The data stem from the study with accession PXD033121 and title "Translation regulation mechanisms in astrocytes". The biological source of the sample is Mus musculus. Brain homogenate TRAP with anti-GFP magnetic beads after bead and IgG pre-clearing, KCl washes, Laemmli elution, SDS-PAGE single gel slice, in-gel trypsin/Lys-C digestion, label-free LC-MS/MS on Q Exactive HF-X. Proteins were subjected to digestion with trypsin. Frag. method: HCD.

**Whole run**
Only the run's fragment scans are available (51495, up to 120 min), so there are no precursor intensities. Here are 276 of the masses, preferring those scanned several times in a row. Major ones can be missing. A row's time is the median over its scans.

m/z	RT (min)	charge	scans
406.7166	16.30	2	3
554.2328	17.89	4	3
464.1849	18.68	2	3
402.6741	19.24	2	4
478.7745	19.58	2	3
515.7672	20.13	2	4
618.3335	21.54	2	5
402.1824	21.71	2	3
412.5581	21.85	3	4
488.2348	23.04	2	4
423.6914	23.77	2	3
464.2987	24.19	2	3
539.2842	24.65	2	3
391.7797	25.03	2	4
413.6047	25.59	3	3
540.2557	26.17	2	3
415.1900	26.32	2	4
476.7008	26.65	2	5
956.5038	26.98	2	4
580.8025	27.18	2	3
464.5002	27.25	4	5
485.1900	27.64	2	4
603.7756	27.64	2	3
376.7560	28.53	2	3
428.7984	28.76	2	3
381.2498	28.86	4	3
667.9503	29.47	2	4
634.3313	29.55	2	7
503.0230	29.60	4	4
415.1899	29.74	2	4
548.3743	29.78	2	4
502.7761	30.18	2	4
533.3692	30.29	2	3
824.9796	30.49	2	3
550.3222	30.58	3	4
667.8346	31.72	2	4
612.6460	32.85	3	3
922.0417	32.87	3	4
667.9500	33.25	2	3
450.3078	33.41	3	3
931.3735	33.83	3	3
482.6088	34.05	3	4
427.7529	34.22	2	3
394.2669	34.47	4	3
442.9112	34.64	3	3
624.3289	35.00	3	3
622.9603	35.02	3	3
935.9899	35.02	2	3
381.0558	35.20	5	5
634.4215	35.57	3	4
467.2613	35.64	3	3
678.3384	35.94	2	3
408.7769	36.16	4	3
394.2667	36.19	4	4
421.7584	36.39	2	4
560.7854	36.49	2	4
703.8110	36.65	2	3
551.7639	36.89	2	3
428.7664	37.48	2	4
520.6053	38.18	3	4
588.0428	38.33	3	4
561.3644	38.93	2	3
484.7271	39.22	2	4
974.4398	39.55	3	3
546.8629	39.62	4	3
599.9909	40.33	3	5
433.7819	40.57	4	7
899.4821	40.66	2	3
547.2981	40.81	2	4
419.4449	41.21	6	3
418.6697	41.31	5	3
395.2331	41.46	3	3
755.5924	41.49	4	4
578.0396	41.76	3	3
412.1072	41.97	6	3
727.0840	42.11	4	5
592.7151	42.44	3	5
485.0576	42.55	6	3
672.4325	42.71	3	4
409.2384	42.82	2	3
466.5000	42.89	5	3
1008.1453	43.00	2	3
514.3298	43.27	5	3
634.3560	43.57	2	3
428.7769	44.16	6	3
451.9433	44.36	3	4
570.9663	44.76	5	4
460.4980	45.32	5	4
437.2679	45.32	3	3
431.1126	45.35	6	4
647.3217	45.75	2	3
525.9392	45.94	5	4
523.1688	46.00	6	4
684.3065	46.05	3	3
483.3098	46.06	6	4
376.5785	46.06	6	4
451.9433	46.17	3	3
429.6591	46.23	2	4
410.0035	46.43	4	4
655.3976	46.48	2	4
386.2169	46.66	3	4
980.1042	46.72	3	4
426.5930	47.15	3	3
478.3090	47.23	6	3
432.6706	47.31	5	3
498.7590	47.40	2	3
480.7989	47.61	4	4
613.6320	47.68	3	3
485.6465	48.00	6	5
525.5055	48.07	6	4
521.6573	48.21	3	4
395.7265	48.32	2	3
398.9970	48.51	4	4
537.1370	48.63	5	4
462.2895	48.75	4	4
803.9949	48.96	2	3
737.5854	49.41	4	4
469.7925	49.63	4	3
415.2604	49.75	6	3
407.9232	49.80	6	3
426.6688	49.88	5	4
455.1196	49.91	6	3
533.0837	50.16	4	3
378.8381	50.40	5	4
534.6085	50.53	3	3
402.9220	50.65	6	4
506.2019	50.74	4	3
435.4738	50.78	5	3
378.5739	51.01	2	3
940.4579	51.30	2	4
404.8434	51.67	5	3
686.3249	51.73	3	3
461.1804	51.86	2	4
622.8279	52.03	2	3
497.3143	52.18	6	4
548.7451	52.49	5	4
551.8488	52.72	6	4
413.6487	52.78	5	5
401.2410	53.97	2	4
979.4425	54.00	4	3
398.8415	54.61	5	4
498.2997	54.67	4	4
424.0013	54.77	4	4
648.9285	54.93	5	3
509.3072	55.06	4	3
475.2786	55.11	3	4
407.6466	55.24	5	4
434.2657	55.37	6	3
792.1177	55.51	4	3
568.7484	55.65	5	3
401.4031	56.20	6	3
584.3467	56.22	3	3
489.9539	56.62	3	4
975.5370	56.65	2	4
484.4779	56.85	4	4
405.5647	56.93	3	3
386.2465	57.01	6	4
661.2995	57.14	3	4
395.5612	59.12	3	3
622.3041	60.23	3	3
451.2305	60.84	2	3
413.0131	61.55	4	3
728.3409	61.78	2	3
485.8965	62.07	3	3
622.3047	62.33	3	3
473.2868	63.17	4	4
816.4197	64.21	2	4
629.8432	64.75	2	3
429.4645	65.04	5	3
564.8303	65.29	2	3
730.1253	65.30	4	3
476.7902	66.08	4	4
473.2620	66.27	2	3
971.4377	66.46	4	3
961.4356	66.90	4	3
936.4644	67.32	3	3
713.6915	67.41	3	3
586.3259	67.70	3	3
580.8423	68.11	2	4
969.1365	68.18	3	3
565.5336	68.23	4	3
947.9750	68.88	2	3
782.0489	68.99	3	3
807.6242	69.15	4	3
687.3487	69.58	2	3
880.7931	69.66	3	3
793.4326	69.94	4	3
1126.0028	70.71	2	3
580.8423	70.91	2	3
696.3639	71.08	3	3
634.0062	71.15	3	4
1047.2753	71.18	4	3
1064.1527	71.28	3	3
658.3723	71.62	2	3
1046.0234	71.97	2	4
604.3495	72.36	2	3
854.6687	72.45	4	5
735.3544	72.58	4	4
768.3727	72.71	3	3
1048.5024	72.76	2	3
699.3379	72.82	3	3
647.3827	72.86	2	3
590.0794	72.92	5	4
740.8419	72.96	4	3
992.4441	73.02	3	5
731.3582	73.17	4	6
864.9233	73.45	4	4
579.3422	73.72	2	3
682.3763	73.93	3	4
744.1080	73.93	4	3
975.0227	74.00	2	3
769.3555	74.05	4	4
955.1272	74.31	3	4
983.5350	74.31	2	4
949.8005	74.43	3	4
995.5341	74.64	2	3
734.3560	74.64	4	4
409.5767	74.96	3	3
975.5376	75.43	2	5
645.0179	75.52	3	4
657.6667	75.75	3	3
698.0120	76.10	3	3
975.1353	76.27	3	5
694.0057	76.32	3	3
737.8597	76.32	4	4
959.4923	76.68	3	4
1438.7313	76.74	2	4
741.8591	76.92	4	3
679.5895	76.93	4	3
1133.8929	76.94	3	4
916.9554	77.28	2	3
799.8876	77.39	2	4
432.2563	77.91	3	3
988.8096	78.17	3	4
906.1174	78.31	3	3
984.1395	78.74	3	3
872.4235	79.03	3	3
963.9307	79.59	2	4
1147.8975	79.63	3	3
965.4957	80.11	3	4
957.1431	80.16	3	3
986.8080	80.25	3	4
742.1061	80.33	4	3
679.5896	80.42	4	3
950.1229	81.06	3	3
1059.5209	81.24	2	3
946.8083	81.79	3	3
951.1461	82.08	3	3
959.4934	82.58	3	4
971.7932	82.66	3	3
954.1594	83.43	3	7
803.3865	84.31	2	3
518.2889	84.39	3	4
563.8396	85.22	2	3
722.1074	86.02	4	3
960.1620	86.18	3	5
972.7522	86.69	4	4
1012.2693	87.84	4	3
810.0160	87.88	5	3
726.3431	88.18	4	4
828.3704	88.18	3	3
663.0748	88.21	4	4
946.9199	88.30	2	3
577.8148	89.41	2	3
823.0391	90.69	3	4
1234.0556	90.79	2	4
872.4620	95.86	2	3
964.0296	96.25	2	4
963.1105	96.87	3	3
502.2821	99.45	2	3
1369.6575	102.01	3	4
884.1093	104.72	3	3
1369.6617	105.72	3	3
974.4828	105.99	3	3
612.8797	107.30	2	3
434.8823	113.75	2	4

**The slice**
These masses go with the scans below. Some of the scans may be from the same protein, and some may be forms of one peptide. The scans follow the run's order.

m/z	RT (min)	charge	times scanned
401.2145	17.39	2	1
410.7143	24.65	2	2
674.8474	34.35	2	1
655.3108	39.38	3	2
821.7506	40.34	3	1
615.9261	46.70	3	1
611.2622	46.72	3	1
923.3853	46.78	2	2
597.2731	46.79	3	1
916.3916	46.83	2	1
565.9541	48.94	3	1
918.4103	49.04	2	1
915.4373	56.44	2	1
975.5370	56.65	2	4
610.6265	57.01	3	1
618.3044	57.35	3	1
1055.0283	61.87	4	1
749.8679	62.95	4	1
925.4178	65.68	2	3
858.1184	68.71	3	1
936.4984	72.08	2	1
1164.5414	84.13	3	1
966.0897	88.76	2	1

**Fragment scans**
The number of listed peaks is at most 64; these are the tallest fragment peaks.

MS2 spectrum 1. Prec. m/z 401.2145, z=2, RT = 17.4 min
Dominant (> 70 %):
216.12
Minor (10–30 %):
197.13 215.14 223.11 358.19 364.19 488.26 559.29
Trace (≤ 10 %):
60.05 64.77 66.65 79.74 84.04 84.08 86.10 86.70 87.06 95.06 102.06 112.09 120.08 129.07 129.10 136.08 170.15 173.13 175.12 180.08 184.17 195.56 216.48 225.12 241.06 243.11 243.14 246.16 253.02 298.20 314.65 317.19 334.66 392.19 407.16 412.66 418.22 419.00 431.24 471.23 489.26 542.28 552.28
Labelled peaks: 216.12: y(4)(2+), 559.29: y(6), 215.14: a(2), 488.26: y(5), 175.12: y(1), 86.10: immonium L/I, 431.24: y(4), 317.19: y(3), 225.12: b(2)-H2O, 471.23: y(5)-NH3, 129.07: int. AG, 102.06: a(1), 542.28: y(6)-NH3, 246.16: y(2), 243.14: b(2), 87.06: immonium N, 243.11: int. AGN, 112.09: immonium R-NH3, 84.04: immonium E-H2O
Peptide: ELAGNAAR
P(correct): 0.99
Also possible: -
Source protein: Histone H2A type 1-B (H2ac4, C0HKE1) (or a close relative)

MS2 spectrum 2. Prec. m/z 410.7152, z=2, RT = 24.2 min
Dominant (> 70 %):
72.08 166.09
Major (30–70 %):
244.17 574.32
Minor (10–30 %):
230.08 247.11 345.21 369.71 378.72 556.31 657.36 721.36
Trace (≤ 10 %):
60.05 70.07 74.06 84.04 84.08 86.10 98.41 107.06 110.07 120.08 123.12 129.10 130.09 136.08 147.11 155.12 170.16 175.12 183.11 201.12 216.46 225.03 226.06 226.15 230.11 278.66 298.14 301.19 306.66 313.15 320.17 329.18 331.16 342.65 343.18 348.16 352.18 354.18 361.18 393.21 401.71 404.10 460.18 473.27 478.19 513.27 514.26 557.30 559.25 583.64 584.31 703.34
Labelled peaks: 72.08: immonium V, 574.32: y(5), 244.17: y(2), 721.36: y(6), 378.72: precursor-CH4SO(2+), 657.36: y(6)-CH4SO, 345.21: y(3), 556.31: y(5)-H2O, 247.11: b(2), 329.18: y(6)-CH4SO(2+), 352.18: y(6)-H2O(2+), 84.08: immonium K-NH3, 129.10: y(1)-H2O, 147.11: y(1), 70.07: immonium P, 703.34: y(6)-H2O, 331.16: int. TQT, 226.15: y(2)-H2O, 278.66: y(5)-H2O(2+), 401.71: precursor-H2O(2+), 230.11: int. TQ, 183.11: b(2)-CH4SO, 473.27: y(4), 361.18: y(6)(2+), 74.06: immonium T, 513.27: b(5)-CH4SO, 313.15: int. TQT-H2O, 478.19: int. M(+15.99)TQT, 348.16: b(3), 130.09: y(1)-NH3, 559.25: b(5)-H2O, 84.04: immonium Q-NH3
Peptide: VM(+15.99)TQTPK
P(correct): 0.99
Also possible: -
Source protein: MAb 6H10 light chain (LC, A0A0U5BC76)

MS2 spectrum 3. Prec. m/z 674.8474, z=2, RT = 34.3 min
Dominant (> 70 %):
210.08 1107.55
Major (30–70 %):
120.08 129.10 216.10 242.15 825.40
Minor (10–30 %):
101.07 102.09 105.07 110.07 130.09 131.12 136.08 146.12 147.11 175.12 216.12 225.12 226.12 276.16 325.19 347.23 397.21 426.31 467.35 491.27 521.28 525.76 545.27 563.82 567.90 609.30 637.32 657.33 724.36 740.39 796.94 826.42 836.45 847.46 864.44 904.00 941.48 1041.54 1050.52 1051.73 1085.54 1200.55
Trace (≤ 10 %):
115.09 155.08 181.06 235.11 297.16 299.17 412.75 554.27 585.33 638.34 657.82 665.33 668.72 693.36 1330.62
Labelled peaks: 1107.55: y(10), 242.15: b(2), 825.40: y(7), 101.07: immonium Q, 724.36: y(6), 1050.52: y(9), 525.76: y(9)(2+), 136.08: immonium Y, 225.12: b(2)-NH3, 609.30: y(11)-H2O(2+), 175.12: y(1), 545.27: y(10)-H2O(2+), 637.32: y(5), 299.17: b(3), 554.27: y(10)(2+)
Peptide: LQGPQTSAEVYR
P(correct): 0.99
Also possible: -
Source protein: Glycerol-3-phosphate dehydrogenase 1-like protein (Gpd1l, Q3ULJ0)

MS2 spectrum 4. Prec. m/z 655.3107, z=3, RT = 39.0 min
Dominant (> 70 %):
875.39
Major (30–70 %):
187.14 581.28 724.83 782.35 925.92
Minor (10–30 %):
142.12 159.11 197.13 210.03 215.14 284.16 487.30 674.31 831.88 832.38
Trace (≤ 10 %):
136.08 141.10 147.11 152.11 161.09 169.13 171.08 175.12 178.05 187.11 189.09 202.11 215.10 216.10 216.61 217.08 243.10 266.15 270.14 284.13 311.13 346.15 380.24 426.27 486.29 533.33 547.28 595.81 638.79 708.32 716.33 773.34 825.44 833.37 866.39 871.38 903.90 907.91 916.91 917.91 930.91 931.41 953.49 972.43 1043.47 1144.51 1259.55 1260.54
Labelled peaks: 875.39: y(15)(2+), 782.35: y(13)(2+), 724.83: y(12)(2+), 925.92: y(16)(2+), 581.28: y(9)(2+), 187.14: a(2), 832.38: y(14)(2+) M+1, 215.14: b(2), 831.88: y(14)(2+), 159.11: int. SV-CO, 284.16: b(3)-H2O, 197.13: b(2)-H2O, 674.31: y(11)(2+), 638.79: y(10)(2+), 175.12: y(1), 773.34: y(13)-H2O(2+), 866.39: y(15)-H2O(2+), 916.91: y(16)-H2O(2+), 972.43: y(7)-NH3, 189.09: int. TS, 187.11: int. SV, 136.08: immonium Y, 708.32: y(5)-NH3, 161.09: int. TS-CO, 171.08: int. TS-H2O, 871.38: y(6)-NH3, 217.08: int. DT, 1043.47: y(8)-NH3, 1144.51: y(9)-NH3, 1259.55: y(10)-NH3, 215.10: int. VD
Peptide: ITSVDTADTATYYC(+57.02)ARR
P(correct): 0.99
Also possible: -
Source protein: Immunoglobulin heavy variable V8-12 (Ighv8-12, A0A0G2JDE1)

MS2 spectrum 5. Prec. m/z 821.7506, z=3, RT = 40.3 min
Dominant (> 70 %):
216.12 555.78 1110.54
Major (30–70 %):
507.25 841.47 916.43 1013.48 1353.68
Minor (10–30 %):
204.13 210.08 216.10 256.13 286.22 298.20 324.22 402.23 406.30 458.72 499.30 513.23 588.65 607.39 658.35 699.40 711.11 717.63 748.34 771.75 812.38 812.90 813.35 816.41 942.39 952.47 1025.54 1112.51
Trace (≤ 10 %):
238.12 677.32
Labelled peaks: 1110.54: y(12), 555.78: y(12)(2+), 841.47: b(9), 1013.48: y(11), 916.43: y(10), 507.25: y(11)(2+), 1353.68: b(14), 748.34: y(8), 458.72: y(10)(2+), 402.23: b(4), 513.23: int. PASQE, 499.30: b(5), 256.13: int. PSA, 204.13: y(2), 677.32: y(7)
Peptide: SSKVPSALAPASQEPPPAASAEADGK
P(correct): 0.90
Also possible: -
Source protein: Dynamin-1-like protein (Dnm1l, Q8K1M6)

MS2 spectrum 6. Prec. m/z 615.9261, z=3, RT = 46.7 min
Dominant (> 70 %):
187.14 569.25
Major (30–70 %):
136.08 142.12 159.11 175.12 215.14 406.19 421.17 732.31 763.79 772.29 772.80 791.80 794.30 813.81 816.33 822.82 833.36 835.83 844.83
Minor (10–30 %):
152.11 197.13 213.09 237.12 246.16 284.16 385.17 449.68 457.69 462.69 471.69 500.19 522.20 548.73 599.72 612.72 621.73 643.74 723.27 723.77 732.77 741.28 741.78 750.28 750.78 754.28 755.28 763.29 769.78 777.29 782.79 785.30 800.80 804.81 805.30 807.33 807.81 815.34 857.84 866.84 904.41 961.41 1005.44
Relative to scan 4, this peptide measures about 118.15 Da lighter. Shared peaks include that scan's b(2) and y(1). Shifted by that mass, divided by the ion's charge: scan 4's y(13)(2+) to 723.27 (y(12)(2+) here), y(14)(2+) to 772.80 (y(13)(2+) here), y(15)(2+) to 816.33 (y(14)(2+) here), y(16)(2+) to 866.84 (y(15)(2+) here).
Labelled peaks: 187.14: a(2), 569.25: y(4), 732.31: y(5), 833.36: y(6), 772.80: y(13)(2+), 136.08: immonium Y, 215.14: b(2), 175.12: y(1), 406.19: y(3), 816.33: y(14)(2+), 763.79: y(13)-H2O(2+), 197.13: b(2)-H2O, 866.84: y(15)(2+), 1005.44: y(8), 284.16: b(3)-H2O, 904.41: y(7), 807.81: y(14)-NH3(2+), 815.34: y(6)-H2O, 246.16: y(2), 807.33: y(14)-H2O(2+), 723.77: y(12)(2+) M+1, 857.84: y(15)-H2O(2+), 723.27: y(12)(2+)
Peptide: ITSVDTADTATYYC(+57.02)AR and a calcium ion in place of two protons (+37.947 Da), position not fixed by the fragments
P(correct): 0.90
Also possible: -
Source protein: Immunoglobulin heavy variable V8-12 (Ighv8-12, A0A0G2JDE1)

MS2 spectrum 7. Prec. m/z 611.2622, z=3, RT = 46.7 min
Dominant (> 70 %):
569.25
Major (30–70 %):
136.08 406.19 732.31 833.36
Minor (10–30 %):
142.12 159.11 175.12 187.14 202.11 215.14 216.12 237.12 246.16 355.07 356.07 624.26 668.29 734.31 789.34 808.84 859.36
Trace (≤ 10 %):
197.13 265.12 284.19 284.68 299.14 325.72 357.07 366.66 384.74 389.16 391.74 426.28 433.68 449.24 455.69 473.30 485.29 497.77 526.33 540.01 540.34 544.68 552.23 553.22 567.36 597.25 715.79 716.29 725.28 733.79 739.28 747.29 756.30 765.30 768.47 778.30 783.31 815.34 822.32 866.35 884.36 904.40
Relative to scan 6, this peptide measures about 13.99 Da lighter. Recurring here: that scan's b(2), y(1), y(2), y(3), y(4), y(5), y(6) and y(7).
Labelled peaks: 569.25: y(4), 136.08: immonium Y, 732.31: y(5), 833.36: y(6), 406.19: y(3), 187.14: a(2), 237.12: int. TY-CO, 175.12: y(1), 215.14: b(2), 246.16: y(2), 904.40: y(7), 389.16: y(3)-NH3, 197.13: b(2)-H2O, 552.23: y(4)-NH3, 366.66: y(5)(2+), 265.12: int. TY
Peptide: ITSVDTADTATYYC(+57.02)AR, carrying an aluminium ion in place of three protons (+23.958 Da) at an undetermined site
P(correct): 0.90
Also possible: -
Source protein: Immunoglobulin heavy variable V8-12 (Ighv8-12, A0A0G2JDE1)

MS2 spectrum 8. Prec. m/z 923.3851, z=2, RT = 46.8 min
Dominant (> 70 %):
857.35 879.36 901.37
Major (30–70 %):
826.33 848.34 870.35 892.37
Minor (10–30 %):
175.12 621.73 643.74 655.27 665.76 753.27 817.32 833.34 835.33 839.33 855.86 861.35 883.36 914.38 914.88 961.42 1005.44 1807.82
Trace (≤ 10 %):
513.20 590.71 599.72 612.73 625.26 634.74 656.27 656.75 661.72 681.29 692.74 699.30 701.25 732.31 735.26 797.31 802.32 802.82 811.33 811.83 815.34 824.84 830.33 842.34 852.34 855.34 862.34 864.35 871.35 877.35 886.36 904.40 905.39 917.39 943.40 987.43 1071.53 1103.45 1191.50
Labelled peaks: 1005.44: y(8), 914.88: precursor-NH3(2+), 914.38: precursor-H2O(2+), 175.12: y(1), 655.27: b(6), 815.34: y(6)-H2O, 1103.45: y(9)-NH3, 904.40: y(7), 732.31: y(5), 987.43: y(8)-H2O, 1191.50: y(10)
Peptide: ITSVDTADTATYYC(+57.02)AR with a calcium ion in place of two protons (+37.947 Da); the site is not settled
P(correct): 0.40
Also possible: -
Source protein: Immunoglobulin heavy variable V8-12 (Ighv8-12, A0A0G2JDE1), if the peptide is right

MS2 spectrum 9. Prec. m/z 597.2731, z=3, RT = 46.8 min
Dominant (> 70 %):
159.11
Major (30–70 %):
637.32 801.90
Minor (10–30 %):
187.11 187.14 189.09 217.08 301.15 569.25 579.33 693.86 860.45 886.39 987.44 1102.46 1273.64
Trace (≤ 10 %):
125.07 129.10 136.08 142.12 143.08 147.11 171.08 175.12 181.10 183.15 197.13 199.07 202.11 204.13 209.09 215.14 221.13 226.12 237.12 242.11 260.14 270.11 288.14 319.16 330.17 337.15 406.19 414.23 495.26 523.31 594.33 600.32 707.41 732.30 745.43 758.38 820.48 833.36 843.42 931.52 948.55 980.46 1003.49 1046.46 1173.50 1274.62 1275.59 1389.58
Compared with scan 7, the neutral mass is about 41.97 Da lighter. Recurring here: scan 7's b(2), y(1), y(3), y(4) and y(6).
Labelled peaks: 1102.46: y(9), 187.14: a(2), 987.44: y(8), 886.39: y(7)-H2O, 569.25: y(4), 1173.50: y(10), 215.14: b(2), 136.08: immonium Y, 197.13: b(2)-H2O, 1389.58: y(12), 406.19: y(3), 833.36: y(6), 175.12: y(1)
Peptide: ITSVDTADT(-18.01)ATYYC(+57.02)AR
P(correct): 0.55
Also possible: ITSVDTAD(-18.01)TATYYC(+57.02)AR (prob. 0.10); ITSVDTADTAT(-18.01)YYC(+57.02)AR (prob. 0.10)
The fragments leave the site open.
Source protein: Immunoglobulin heavy variable V8-12 (Ighv8-12, A0A0G2JDE1), if the peptide is right

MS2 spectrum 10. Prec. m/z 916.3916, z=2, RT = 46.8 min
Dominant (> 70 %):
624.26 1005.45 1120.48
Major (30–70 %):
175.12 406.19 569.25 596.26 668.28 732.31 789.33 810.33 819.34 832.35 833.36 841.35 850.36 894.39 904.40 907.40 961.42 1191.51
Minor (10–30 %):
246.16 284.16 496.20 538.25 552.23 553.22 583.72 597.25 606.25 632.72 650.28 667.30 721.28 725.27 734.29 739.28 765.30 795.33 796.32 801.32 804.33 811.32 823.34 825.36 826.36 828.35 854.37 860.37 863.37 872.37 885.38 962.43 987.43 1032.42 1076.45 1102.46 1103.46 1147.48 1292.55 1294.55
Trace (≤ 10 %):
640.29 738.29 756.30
The same neutral mass as scan 7, in a different charge state and at about the same time. Shared peaks include that scan's y(1), y(2), y(3), y(4), y(5), y(6) and y(7).
Labelled peaks: 1120.48: y(9), 1005.45: y(8), 569.25: y(4), 833.36: y(6), 904.40: y(7), 406.19: y(3), 175.12: y(1), 1191.51: y(10), 732.31: y(5), 596.26: y(10)(2+), 246.16: y(2), 1103.46: y(9)-NH3, 284.16: b(3)-H2O, 1102.46: y(9)-H2O, 552.23: y(4)-NH3, 1292.55: y(11), 987.43: y(8)-H2O
Peptide: ITSVDTADTATYYC(+57.02)AR, carrying an aluminium ion in place of three protons (+23.958 Da) at an undetermined site
P(correct): 0.90
Also possible: -
Source protein: Immunoglobulin heavy variable V8-12 (Ighv8-12, A0A0G2JDE1)

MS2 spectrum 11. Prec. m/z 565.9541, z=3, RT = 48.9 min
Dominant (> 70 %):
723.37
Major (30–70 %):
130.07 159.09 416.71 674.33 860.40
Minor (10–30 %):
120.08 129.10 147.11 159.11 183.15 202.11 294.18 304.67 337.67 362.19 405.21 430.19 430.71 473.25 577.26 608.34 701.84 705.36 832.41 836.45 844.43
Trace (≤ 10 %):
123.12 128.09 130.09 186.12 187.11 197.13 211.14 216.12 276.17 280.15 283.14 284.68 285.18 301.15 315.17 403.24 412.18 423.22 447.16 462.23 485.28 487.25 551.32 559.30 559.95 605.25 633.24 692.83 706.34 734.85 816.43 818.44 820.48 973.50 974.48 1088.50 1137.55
Labelled peaks: 723.37: y(6), 129.10: y(1)-H2O, 294.18: y(2), 430.19: int. EDKG, 147.11: y(1), 705.36: y(6)-H2O, 362.19: y(6)(2+), 701.84: b(14)(2+), 120.08: immonium F, 130.09: y(1)-NH3, 706.34: y(6)-NH3, 276.17: y(2)-H2O, 301.15: int. DKG, 692.83: b(14)-H2O(2+), 559.95: precursor-H2O(3+)
Peptide: GTISPTSSLEEDKGFK
P(correct): 0.55
Also possible: -
Source protein: Microtubule-associated protein 1A (Map1a, Q9QYR6), if the peptide is right

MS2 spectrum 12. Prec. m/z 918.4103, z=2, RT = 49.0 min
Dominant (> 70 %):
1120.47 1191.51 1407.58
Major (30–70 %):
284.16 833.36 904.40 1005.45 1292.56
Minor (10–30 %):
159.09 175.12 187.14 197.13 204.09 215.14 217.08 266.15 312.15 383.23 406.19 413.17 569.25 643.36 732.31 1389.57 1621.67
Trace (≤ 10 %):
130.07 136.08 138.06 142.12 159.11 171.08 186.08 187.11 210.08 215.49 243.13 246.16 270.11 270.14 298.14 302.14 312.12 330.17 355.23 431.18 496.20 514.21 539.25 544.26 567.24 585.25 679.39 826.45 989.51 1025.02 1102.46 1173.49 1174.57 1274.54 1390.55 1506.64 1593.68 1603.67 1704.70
Relative to scan 10, this peptide measures about 4.04 Da heavier. The peaks in common include scan 10's y(4), y(5), y(6), y(7), y(8), y(9), y(10) and y(11).
Labelled peaks: 1120.47: y(9), 1407.58: y(12), 1191.51: y(10), 1292.56: y(11), 1005.45: y(8), 833.36: y(6), 904.40: y(7), 569.25: y(4), 732.31: y(5), 215.14: b(2), 312.15: b(3)-H2O, 406.19: y(3), 187.14: a(2), 1621.67: y(14), 197.13: b(2)-H2O, 1389.57: y(12)-H2O, 217.08: int. TS(+27.99), 175.12: y(1), 1102.46: y(9)-H2O, 330.17: b(3), 1173.49: y(10)-H2O, 136.08: immonium Y, 431.18: int. TS(+27.99)VD, 246.16: y(2), 544.26: b(5), 1274.54: y(11)-H2O, 1603.67: y(14)-H2O, 1390.55: y(12)-NH3, 1704.70: y(15)-H2O
Peptide: ITS(+27.99)VDTADTATYYC(+57.02)AR
P(correct): 0.90
Also possible: -
Source protein: Immunoglobulin heavy variable V8-12 (Ighv8-12, A0A0G2JDE1)

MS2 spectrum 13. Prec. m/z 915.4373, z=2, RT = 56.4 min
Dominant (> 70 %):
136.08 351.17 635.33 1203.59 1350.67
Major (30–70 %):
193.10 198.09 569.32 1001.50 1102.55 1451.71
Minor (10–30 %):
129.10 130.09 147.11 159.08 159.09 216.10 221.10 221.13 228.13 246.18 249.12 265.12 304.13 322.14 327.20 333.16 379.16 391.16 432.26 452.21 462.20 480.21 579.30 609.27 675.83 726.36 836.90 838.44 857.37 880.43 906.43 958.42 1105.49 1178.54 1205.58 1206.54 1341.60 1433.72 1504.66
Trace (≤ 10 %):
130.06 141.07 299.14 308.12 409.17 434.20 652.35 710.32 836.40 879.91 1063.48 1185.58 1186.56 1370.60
Labelled peaks: 136.08: immonium Y, 1350.67: y(10), 351.17: a(4), 1451.71: y(11), 198.09: b(3)-H2O, 569.32: y(4), 216.10: b(3), 432.26: y(3), 147.11: y(1), 246.18: y(2), 462.20: b(5)-H2O, 726.36: y(11)(2+), 322.14: int. GYT, 480.21: b(5), 304.13: int. GYT-H2O, 159.08: b(2), 129.10: y(1)-H2O, 379.16: b(4), 906.43: precursor-H2O(2+), 836.90: y(13)(2+) M+1, 130.09: y(1)-NH3, 1433.72: y(11)-H2O, 159.09: immonium W, 675.83: y(10)(2+), 308.12: int. SGY, 836.40: y(13)(2+), 879.91: y(14)(2+), 409.17: int. SGYT, 141.07: b(2)-H2O
Peptide: ASGYTLTSYWMHWVK
P(correct): 0.99
Also possible: -
Source protein: HC protein (HC, A0A0C6E3V3)

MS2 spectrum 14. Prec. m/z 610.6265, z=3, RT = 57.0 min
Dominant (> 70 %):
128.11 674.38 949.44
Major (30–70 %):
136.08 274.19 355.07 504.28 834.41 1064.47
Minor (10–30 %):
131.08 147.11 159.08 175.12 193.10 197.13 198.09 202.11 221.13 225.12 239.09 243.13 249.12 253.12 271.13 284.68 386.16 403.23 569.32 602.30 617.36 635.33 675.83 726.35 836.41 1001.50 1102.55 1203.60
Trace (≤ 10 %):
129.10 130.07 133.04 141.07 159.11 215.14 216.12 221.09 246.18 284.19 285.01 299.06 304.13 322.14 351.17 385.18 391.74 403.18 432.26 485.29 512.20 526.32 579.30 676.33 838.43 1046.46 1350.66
Same neutral mass as scan 13, at another charge. Shared peaks include that scan's y(1), y(2), y(3), y(4), y(10), y(10)(2+), y(11)(2+) and y(13)(2+).
Labelled peaks: 136.08: immonium Y, 131.08: a(2), 159.08: b(2), 726.35: y(11)(2+), 569.32: y(4), 675.83: y(10)(2+), 198.09: b(3)-H2O, 836.41: y(13)(2+), 147.11: y(1), 676.33: b(7)-H2O, 246.18: y(2), 141.07: b(2)-H2O, 1350.66: y(10), 432.26: y(3), 129.10: y(1)-H2O
Peptide: ASGYTLTSYWMHWVK
P(correct): 0.99
Also possible: -
Source protein: HC protein (HC, A0A0C6E3V3)

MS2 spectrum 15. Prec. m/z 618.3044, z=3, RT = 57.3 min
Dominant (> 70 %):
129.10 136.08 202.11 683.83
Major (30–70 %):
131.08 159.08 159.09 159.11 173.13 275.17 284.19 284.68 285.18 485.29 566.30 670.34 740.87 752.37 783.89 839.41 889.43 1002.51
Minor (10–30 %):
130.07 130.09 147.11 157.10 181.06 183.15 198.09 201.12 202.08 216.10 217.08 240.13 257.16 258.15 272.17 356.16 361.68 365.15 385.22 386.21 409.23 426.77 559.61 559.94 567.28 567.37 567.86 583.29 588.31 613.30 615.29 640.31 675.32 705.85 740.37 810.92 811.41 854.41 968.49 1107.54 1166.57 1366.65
Labelled peaks: 683.83: y(10)(2+), 136.08: immonium Y, 129.10: y(1)-H2O, 889.43: y(6), 752.37: y(5), 783.89: y(12)(2+), 566.30: y(4), 173.13: int. SI-CO, 1002.51: y(7), 131.08: a(2), 159.08: b(2), 839.41: y(13)-NH3(2+), 159.09: immonium W, 275.17: y(2), 740.87: y(11)(2+) M+1, 216.10: int. SQ, 147.11: y(1), 356.16: b(4)-H2O, 675.32: y(10)-NH3(2+), 258.15: y(2)-NH3, 386.21: y(3)-NH3, 740.37: y(11)(2+), 198.09: int. SQ-H2O, 1366.65: y(10), 130.09: y(1)-NH3, 640.31: y(9)(2+), 202.08: int. SN, 201.12: int. SI, 583.29: y(8)(2+), 385.22: y(3)-H2O, 365.15: int. SNY, 257.16: y(2)-H2O
Peptide: ASQSISNYLHWYQQK
P(correct): 0.99
Also possible: -
Source protein: Immunoglobulin kappa chain variable 5-45 (Igkv5-45, A0A0B4J1J1)

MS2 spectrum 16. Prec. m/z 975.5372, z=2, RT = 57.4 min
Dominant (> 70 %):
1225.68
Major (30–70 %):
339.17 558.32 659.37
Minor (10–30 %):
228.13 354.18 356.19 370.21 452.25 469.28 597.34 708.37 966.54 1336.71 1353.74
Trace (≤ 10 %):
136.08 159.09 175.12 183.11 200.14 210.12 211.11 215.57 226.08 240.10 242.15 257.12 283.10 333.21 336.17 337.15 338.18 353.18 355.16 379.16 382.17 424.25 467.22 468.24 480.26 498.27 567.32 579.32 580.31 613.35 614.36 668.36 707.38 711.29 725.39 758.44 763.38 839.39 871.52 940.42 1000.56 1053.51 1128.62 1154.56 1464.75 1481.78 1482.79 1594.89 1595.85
Labelled peaks: 1225.68: y(13), 558.32: y(6), 339.17: b(3)-NH3, 659.37: y(7), 356.19: b(3), 1336.71: y(14)-NH3, 452.25: b(4)-NH3, 708.37: b(6)-NH3, 1353.74: y(14), 597.34: b(5), 370.21: int. QLQ, 469.28: b(4), 966.54: precursor-H2O(2+), 228.13: b(2), 354.18: int. QQP, 707.38: b(6)-H2O, 725.39: b(6), 668.36: y(14)-H2O(2+), 1594.89: y(16), 257.12: int. QQ, 338.18: b(3)-H2O, 200.14: a(2), 1128.62: y(12), 580.31: b(5)-NH3, 1000.56: y(10), 242.15: int. QL, 871.52: y(9), 579.32: b(5)-H2O, 758.44: y(8), 1464.75: y(15)-NH3, 211.11: b(2)-NH3, 498.27: int. QLQQ, 355.16: int. PGAE, 1481.78: y(15), 210.12: b(2)-H2O, 333.21: y(3), 613.35: y(13)(2+), 567.32: int. PGAELV
Peptide: QVQLQQPGAELVTPGASVK
P(correct): 0.75
Also possible: -

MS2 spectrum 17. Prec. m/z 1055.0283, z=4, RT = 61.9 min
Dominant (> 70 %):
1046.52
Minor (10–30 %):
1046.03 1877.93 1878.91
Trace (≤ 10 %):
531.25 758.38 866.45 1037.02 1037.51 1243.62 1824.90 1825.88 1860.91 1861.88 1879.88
Labelled peaks: 1877.93: y(35)-H2O(2+), 1037.51: y(18)(2+) M+1, 1037.02: y(18)(2+)
Peptide: (+27.99)-MGIDISVLM(+15.99)GANIASEVAAEKFC(+57.02)ETTIGSKVMQNGLLFK
P(correct): 0.10
Also possible: (+27.99)-M(+15.99)GIDISVLMGANIASEVAAEKFC(+57.02)ETTIGSKVMQNGLLFK (prob. 0.05); MGIDIS(+27.99)VLM(+15.99)GANIASEVAAEKFC(+57.02)ETTIGSKVMQNGLLFK (prob. 0.05)
The fragments leave the site open.
Source protein: Glycerol-3-phosphate dehydrogenase 1-like protein (Gpd1l, Q3ULJ0), if the peptide is right

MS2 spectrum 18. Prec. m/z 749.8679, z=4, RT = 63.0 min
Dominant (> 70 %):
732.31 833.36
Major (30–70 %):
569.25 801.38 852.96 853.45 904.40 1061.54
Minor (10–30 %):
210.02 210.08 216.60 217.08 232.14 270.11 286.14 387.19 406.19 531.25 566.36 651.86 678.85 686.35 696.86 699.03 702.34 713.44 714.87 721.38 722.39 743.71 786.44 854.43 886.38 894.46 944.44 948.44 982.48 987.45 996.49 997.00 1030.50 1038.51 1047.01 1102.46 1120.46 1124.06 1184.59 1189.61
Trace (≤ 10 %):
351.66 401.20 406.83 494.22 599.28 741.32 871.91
Relative to scan 6, the neutral mass is about 1150.69 Da heavier. Shared peaks include that scan's y(3), y(4), y(5), y(6) and y(7).
Labelled peaks: 833.36: y(6), 732.31: y(5), 569.25: y(4), 1061.54: b(9), 852.96: b(15)(2+), 904.40: y(7), 801.38: b(7), 1038.51: b(19)-NH3(2+), 996.49: b(18)(2+), 1102.46: y(9)-H2O, 886.38: y(7)-H2O, 406.19: y(3), 651.86: b(11)(2+), 217.08: b(2), 1120.46: y(9), 894.46: b(16)-H2O(2+), 987.45: y(8)-H2O, 387.19: int. VDTA, 786.44: b(14)-H2O(2+), 1124.06: b(21)-H2O(2+), 948.44: b(8), 494.22: y(8)-H2O(2+), 351.66: b(6)(2+), 401.20: b(7)(2+)
Peptide: DTSRNQVFLKITSVDTADTATYYC(+57.02)AR
P(correct): 0.99
Also possible: -
Source protein: Immunoglobulin heavy variable V8-12 (Ighv8-12, A0A0G2JDE1)

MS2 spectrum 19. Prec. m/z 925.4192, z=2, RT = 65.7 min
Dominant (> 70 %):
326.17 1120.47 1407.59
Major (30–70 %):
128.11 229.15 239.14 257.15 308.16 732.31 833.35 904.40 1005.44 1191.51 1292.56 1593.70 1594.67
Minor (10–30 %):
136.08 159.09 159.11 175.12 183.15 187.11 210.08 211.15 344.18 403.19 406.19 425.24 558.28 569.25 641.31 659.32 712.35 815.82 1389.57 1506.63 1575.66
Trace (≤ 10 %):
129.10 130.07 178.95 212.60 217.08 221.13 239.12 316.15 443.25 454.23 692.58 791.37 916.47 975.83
Against scan 6, this peptide measures about 4.07 Da heavier. Shared peaks include scan 6's y(1), y(3), y(4), y(5), y(6), y(7) and y(8).
Labelled peaks: 326.17: b(3)-H2O, 1407.59: y(12), 1120.47: y(9), 1191.51: y(10), 128.11: a(1), 1005.44: y(8), 1292.56: y(11), 904.40: y(7), 1593.70: y(14), 239.14: b(2)-H2O, 229.15: a(2), 732.31: y(5), 257.15: b(2), 833.35: y(6), 569.25: y(4), 425.24: b(4)-H2O, 1506.63: y(13), 406.19: y(3), 558.28: b(5), 159.11: int. SV-CO, 659.32: b(6), 1389.57: y(12)-H2O, 175.12: y(1), 136.08: immonium Y, 641.31: b(6)-H2O, 344.18: b(3), 1575.66: y(14)-H2O, 712.35: b(7)-H2O, 187.11: int. SV, 316.15: int. VDT, 217.08: int. DT, 443.25: b(4)
Peptide: (+42.01)-ITSVDTADTATYYC(+57.02)AR
P(correct): 0.85
Also possible: -
Source protein: Immunoglobulin heavy variable V8-12 (Ighv8-12, A0A0G2JDE1)

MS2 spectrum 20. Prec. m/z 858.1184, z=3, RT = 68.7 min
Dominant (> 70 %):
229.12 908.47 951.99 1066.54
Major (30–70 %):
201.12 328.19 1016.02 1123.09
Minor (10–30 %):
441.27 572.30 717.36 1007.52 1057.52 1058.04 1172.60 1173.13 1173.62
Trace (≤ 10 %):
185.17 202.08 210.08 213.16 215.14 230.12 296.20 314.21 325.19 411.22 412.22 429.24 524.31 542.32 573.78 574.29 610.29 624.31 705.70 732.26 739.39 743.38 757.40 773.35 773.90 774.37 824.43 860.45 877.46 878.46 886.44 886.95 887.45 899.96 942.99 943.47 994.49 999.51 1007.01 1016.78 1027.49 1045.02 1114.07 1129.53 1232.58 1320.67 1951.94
Labelled peaks: 1066.54: y(20)(2+), 951.99: y(18)(2+), 908.47: y(17)(2+), 229.12: b(2), 328.19: b(3), 1123.09: y(21)(2+), 1016.02: y(19)(2+), 201.12: a(2), 1007.52: y(19)-NH3(2+), 1058.04: y(20)-NH3(2+), 441.27: b(4), 1172.60: y(22)(2+), 717.36: y(13)(2+), 1057.52: y(20)-H2O(2+), 1114.07: y(21)-H2O(2+), 943.47: y(18)-NH3(2+), 542.32: b(5), 213.16: int. IV, 1007.01: y(19)-H2O(2+), 860.45: y(7)-NH3, 524.31: b(5)-H2O, 215.14: int. LT, 899.96: y(17)-NH3(2+), 757.40: b(7), 824.43: y(15)(2+), 773.90: y(14)(2+), 942.99: y(18)-H2O(2+), 1129.53: y(10)-NH3, 185.17: int. IV-CO, 573.78: y(10)(2+), 878.46: y(7) M+1, 739.39: b(7)-H2O, 877.46: y(7), 624.31: y(11)(2+), 314.21: int. VLT, 296.20: int. VLT-H2O
Peptide: DIVLTQSPATLSVTPGDRVSLSC(+57.02)R
P(correct): 0.99
Also possible: -
Source protein: Immunoglobulin kappa chain variable 5-45 (Igkv5-45, A0A0B4J1J1)

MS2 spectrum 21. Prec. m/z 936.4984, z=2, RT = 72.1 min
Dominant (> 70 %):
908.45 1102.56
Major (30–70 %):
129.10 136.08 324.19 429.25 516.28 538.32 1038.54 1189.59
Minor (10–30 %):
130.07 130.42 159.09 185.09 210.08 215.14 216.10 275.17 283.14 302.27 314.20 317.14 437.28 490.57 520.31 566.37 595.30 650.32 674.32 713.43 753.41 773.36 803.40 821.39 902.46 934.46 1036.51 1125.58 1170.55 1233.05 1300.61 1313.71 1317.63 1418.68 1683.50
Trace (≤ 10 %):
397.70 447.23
Labelled peaks: 1102.56: y(11), 429.25: y(4), 1189.59: y(12), 324.19: b(3)-NH3, 538.32: b(5)-NH3, 516.28: y(5), 129.10: y(1)-H2O, 437.28: b(4)-NH3, 821.39: y(8), 1125.58: y(12)-CH4SO, 753.41: b(7)-NH3, 1418.68: y(14), 1317.63: y(13), 185.09: int. SP, 1300.61: y(13)-NH3, 650.32: y(13)-H2O(2+), 216.10: int. QS, 934.46: y(9), 595.30: y(12)(2+), 317.14: int. TQS, 283.14: int. PGQ, 275.17: y(2), 314.20: int. VLT, 215.14: int. LT
Peptide: QIVLTQSPAIM(+15.99)SASPGQK
P(correct): 0.99
Also possible: -
Source protein: Ig kappa chain V-VI region NQ6-8.3.1 (P04943)

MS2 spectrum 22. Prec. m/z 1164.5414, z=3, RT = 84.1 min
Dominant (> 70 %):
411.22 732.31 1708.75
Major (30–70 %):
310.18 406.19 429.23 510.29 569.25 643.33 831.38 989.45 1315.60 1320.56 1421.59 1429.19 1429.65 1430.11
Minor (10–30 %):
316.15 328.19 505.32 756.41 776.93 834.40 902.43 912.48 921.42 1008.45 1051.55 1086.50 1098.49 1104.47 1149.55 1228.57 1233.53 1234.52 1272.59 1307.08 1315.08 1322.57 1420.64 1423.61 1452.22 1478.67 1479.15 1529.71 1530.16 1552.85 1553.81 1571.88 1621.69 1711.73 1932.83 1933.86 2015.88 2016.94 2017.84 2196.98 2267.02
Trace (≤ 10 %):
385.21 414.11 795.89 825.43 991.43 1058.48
Labelled peaks: 411.22: b(4)-H2O, 732.31: y(5), 1708.75: y(15), 510.29: b(5)-H2O, 643.33: b(6), 831.38: y(6), 310.18: b(3)-H2O, 1320.56: y(11), 569.25: y(4), 989.45: y(8), 1421.59: y(12), 429.23: b(4), 406.19: y(3), 1104.47: y(9), 1932.83: y(17)-NH3, 1233.53: y(10), 328.19: b(3), 316.15: int. TVD, 1621.69: y(14), 902.43: y(7)
Peptide: (+42.01)-ATLTVDKSSSTVYM(+15.99)QLSSLTSEDSAVYYC(+57.02)AR
P(correct): 0.90
Also possible: -
Source protein: B cell antigen receptor (A2N1N0)

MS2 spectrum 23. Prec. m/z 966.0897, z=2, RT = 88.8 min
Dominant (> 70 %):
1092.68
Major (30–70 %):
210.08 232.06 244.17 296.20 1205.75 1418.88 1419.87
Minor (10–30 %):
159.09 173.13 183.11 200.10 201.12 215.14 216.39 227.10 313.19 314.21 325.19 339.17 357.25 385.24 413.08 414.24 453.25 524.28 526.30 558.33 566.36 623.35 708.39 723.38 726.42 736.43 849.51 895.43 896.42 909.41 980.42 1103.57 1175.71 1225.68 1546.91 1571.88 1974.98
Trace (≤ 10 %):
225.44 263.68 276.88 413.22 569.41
Labelled peaks: 1092.68: y(10), 1418.88: y(14), 296.20: b(3)-H2O, 1205.75: y(11), 244.17: y(2), 1546.91: y(15), 201.12: b(2), 708.39: b(8)-H2O, 385.24: b(4), 524.28: int. PNIQA, 314.21: b(3), 325.19: int. LPN, 313.19: int. IAQ, 183.11: b(2)-H2O, 173.13: a(2), 357.25: y(3), 414.24: int. TIAQ, 726.42: b(8), 453.25: int. PNIQ, 569.41: y(5)
Peptide: VTIAQGGVLPNIQAVLLPK
P(correct): 0.99
Also possible: -
Source protein: Histone H2A type 1-B (H2ac4, C0HKE1) (or a close relative)

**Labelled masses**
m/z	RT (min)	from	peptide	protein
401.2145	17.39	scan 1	ELAGNAAR	H2ac4 (or a close relative)
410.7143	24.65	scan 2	VM(+15.99)TQTPK	MAb 6H10 light chain (A0A0U5BC76)
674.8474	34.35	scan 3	LQGPQTSAEVYR	Gpd1l
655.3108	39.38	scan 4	ITSVDTADTATYYC(+57.02)ARR	Ighv8-12
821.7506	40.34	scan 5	SSKVPSALAPASQEPPPAASAEADGK	Dnm1l
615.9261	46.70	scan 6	ITSVDTADTATYYC(+57.02)AR plus a calcium ion in place of two protons (+37.947 Da), site not determined	Ighv8-12
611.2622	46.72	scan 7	ITSVDTADTATYYC(+57.02)AR and an aluminium ion in place of three protons (+23.958 Da), position not fixed by the fragments	Ighv8-12
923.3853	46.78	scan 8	ITSVDTADTATYYC(+57.02)AR and a calcium ion in place of two protons (+37.947 Da), position not fixed by the fragments (only a guess)	Ighv8-12, if the peptide is right
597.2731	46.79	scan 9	ITSVDTADT(-18.01)ATYYC(+57.02)AR (uncertain)	Ighv8-12, if the peptide is right
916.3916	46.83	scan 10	ITSVDTADTATYYC(+57.02)AR + an aluminium ion in place of three protons (+23.958 Da) (site open)	Ighv8-12
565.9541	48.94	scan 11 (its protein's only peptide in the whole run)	GTISPTSSLEEDKGFK (uncertain)	Map1a, if the peptide is right (rests on one peptide)
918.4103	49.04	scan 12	ITS(+27.99)VDTADTATYYC(+57.02)AR	Ighv8-12
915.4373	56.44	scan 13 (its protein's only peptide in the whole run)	ASGYTLTSYWMHWVK	HC protein (A0A0C6E3V3) (rests on one peptide)
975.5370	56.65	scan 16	QVQLQQPGAELVTPGASVK (uncertain)	-
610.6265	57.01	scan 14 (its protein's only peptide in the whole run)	ASGYTLTSYWMHWVK	HC protein (A0A0C6E3V3) (rests on one peptide)
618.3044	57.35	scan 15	ASQSISNYLHWYQQK	Igkv5-45
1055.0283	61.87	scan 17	(+27.99)-MGIDISVLM(+15.99)GANIASEVAAEKFC(+57.02)ETTIGSKVMQNGLLFK (only a guess)	Gpd1l, if the peptide is right
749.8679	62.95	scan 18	DTSRNQVFLKITSVDTADTATYYC(+57.02)AR	Ighv8-12
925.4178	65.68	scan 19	(+42.01)-ITSVDTADTATYYC(+57.02)AR	Ighv8-12
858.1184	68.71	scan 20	DIVLTQSPATLSVTPGDRVSLSC(+57.02)R	Igkv5-45
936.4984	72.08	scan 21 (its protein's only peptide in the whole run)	QIVLTQSPAIM(+15.99)SASPGQK	Ig kappa chain V-VI region NQ6-8.3.1 (P04943) (rests on one peptide)
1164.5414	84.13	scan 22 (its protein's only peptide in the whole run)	(+42.01)-ATLTVDKSSSTVYM(+15.99)QLSSLTSEDSAVYYC(+57.02)AR	B cell antigen receptor (A2N1N0) (rests on one peptide)
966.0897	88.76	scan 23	VTIAQGGVLPNIQAVLLPK	H2ac4 (or a close relative)

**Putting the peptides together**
- Scans 1 and 23: 2 peptides of Histone H2A type 1-B (H2ac4, C0HKE1). These scans cover residues 65-72 and 101-119 of its 130 residues. Each could also come from a close relative.
- Scans 4, 6, 7, 10, 12, 18 and 19: 3 peptides of Immunoglobulin heavy variable V8-12 (Ighv8-12, A0A0G2JDE1). These scans cover residues 93-119 of its 119 residues. Scans 8 and 9 may belong here too.
- Scans 15 and 20: 2 peptides of Immunoglobulin kappa chain variable 5-45 (Igkv5-45, A0A0B4J1J1). These scans cover residues 21-59 of its 115 residues.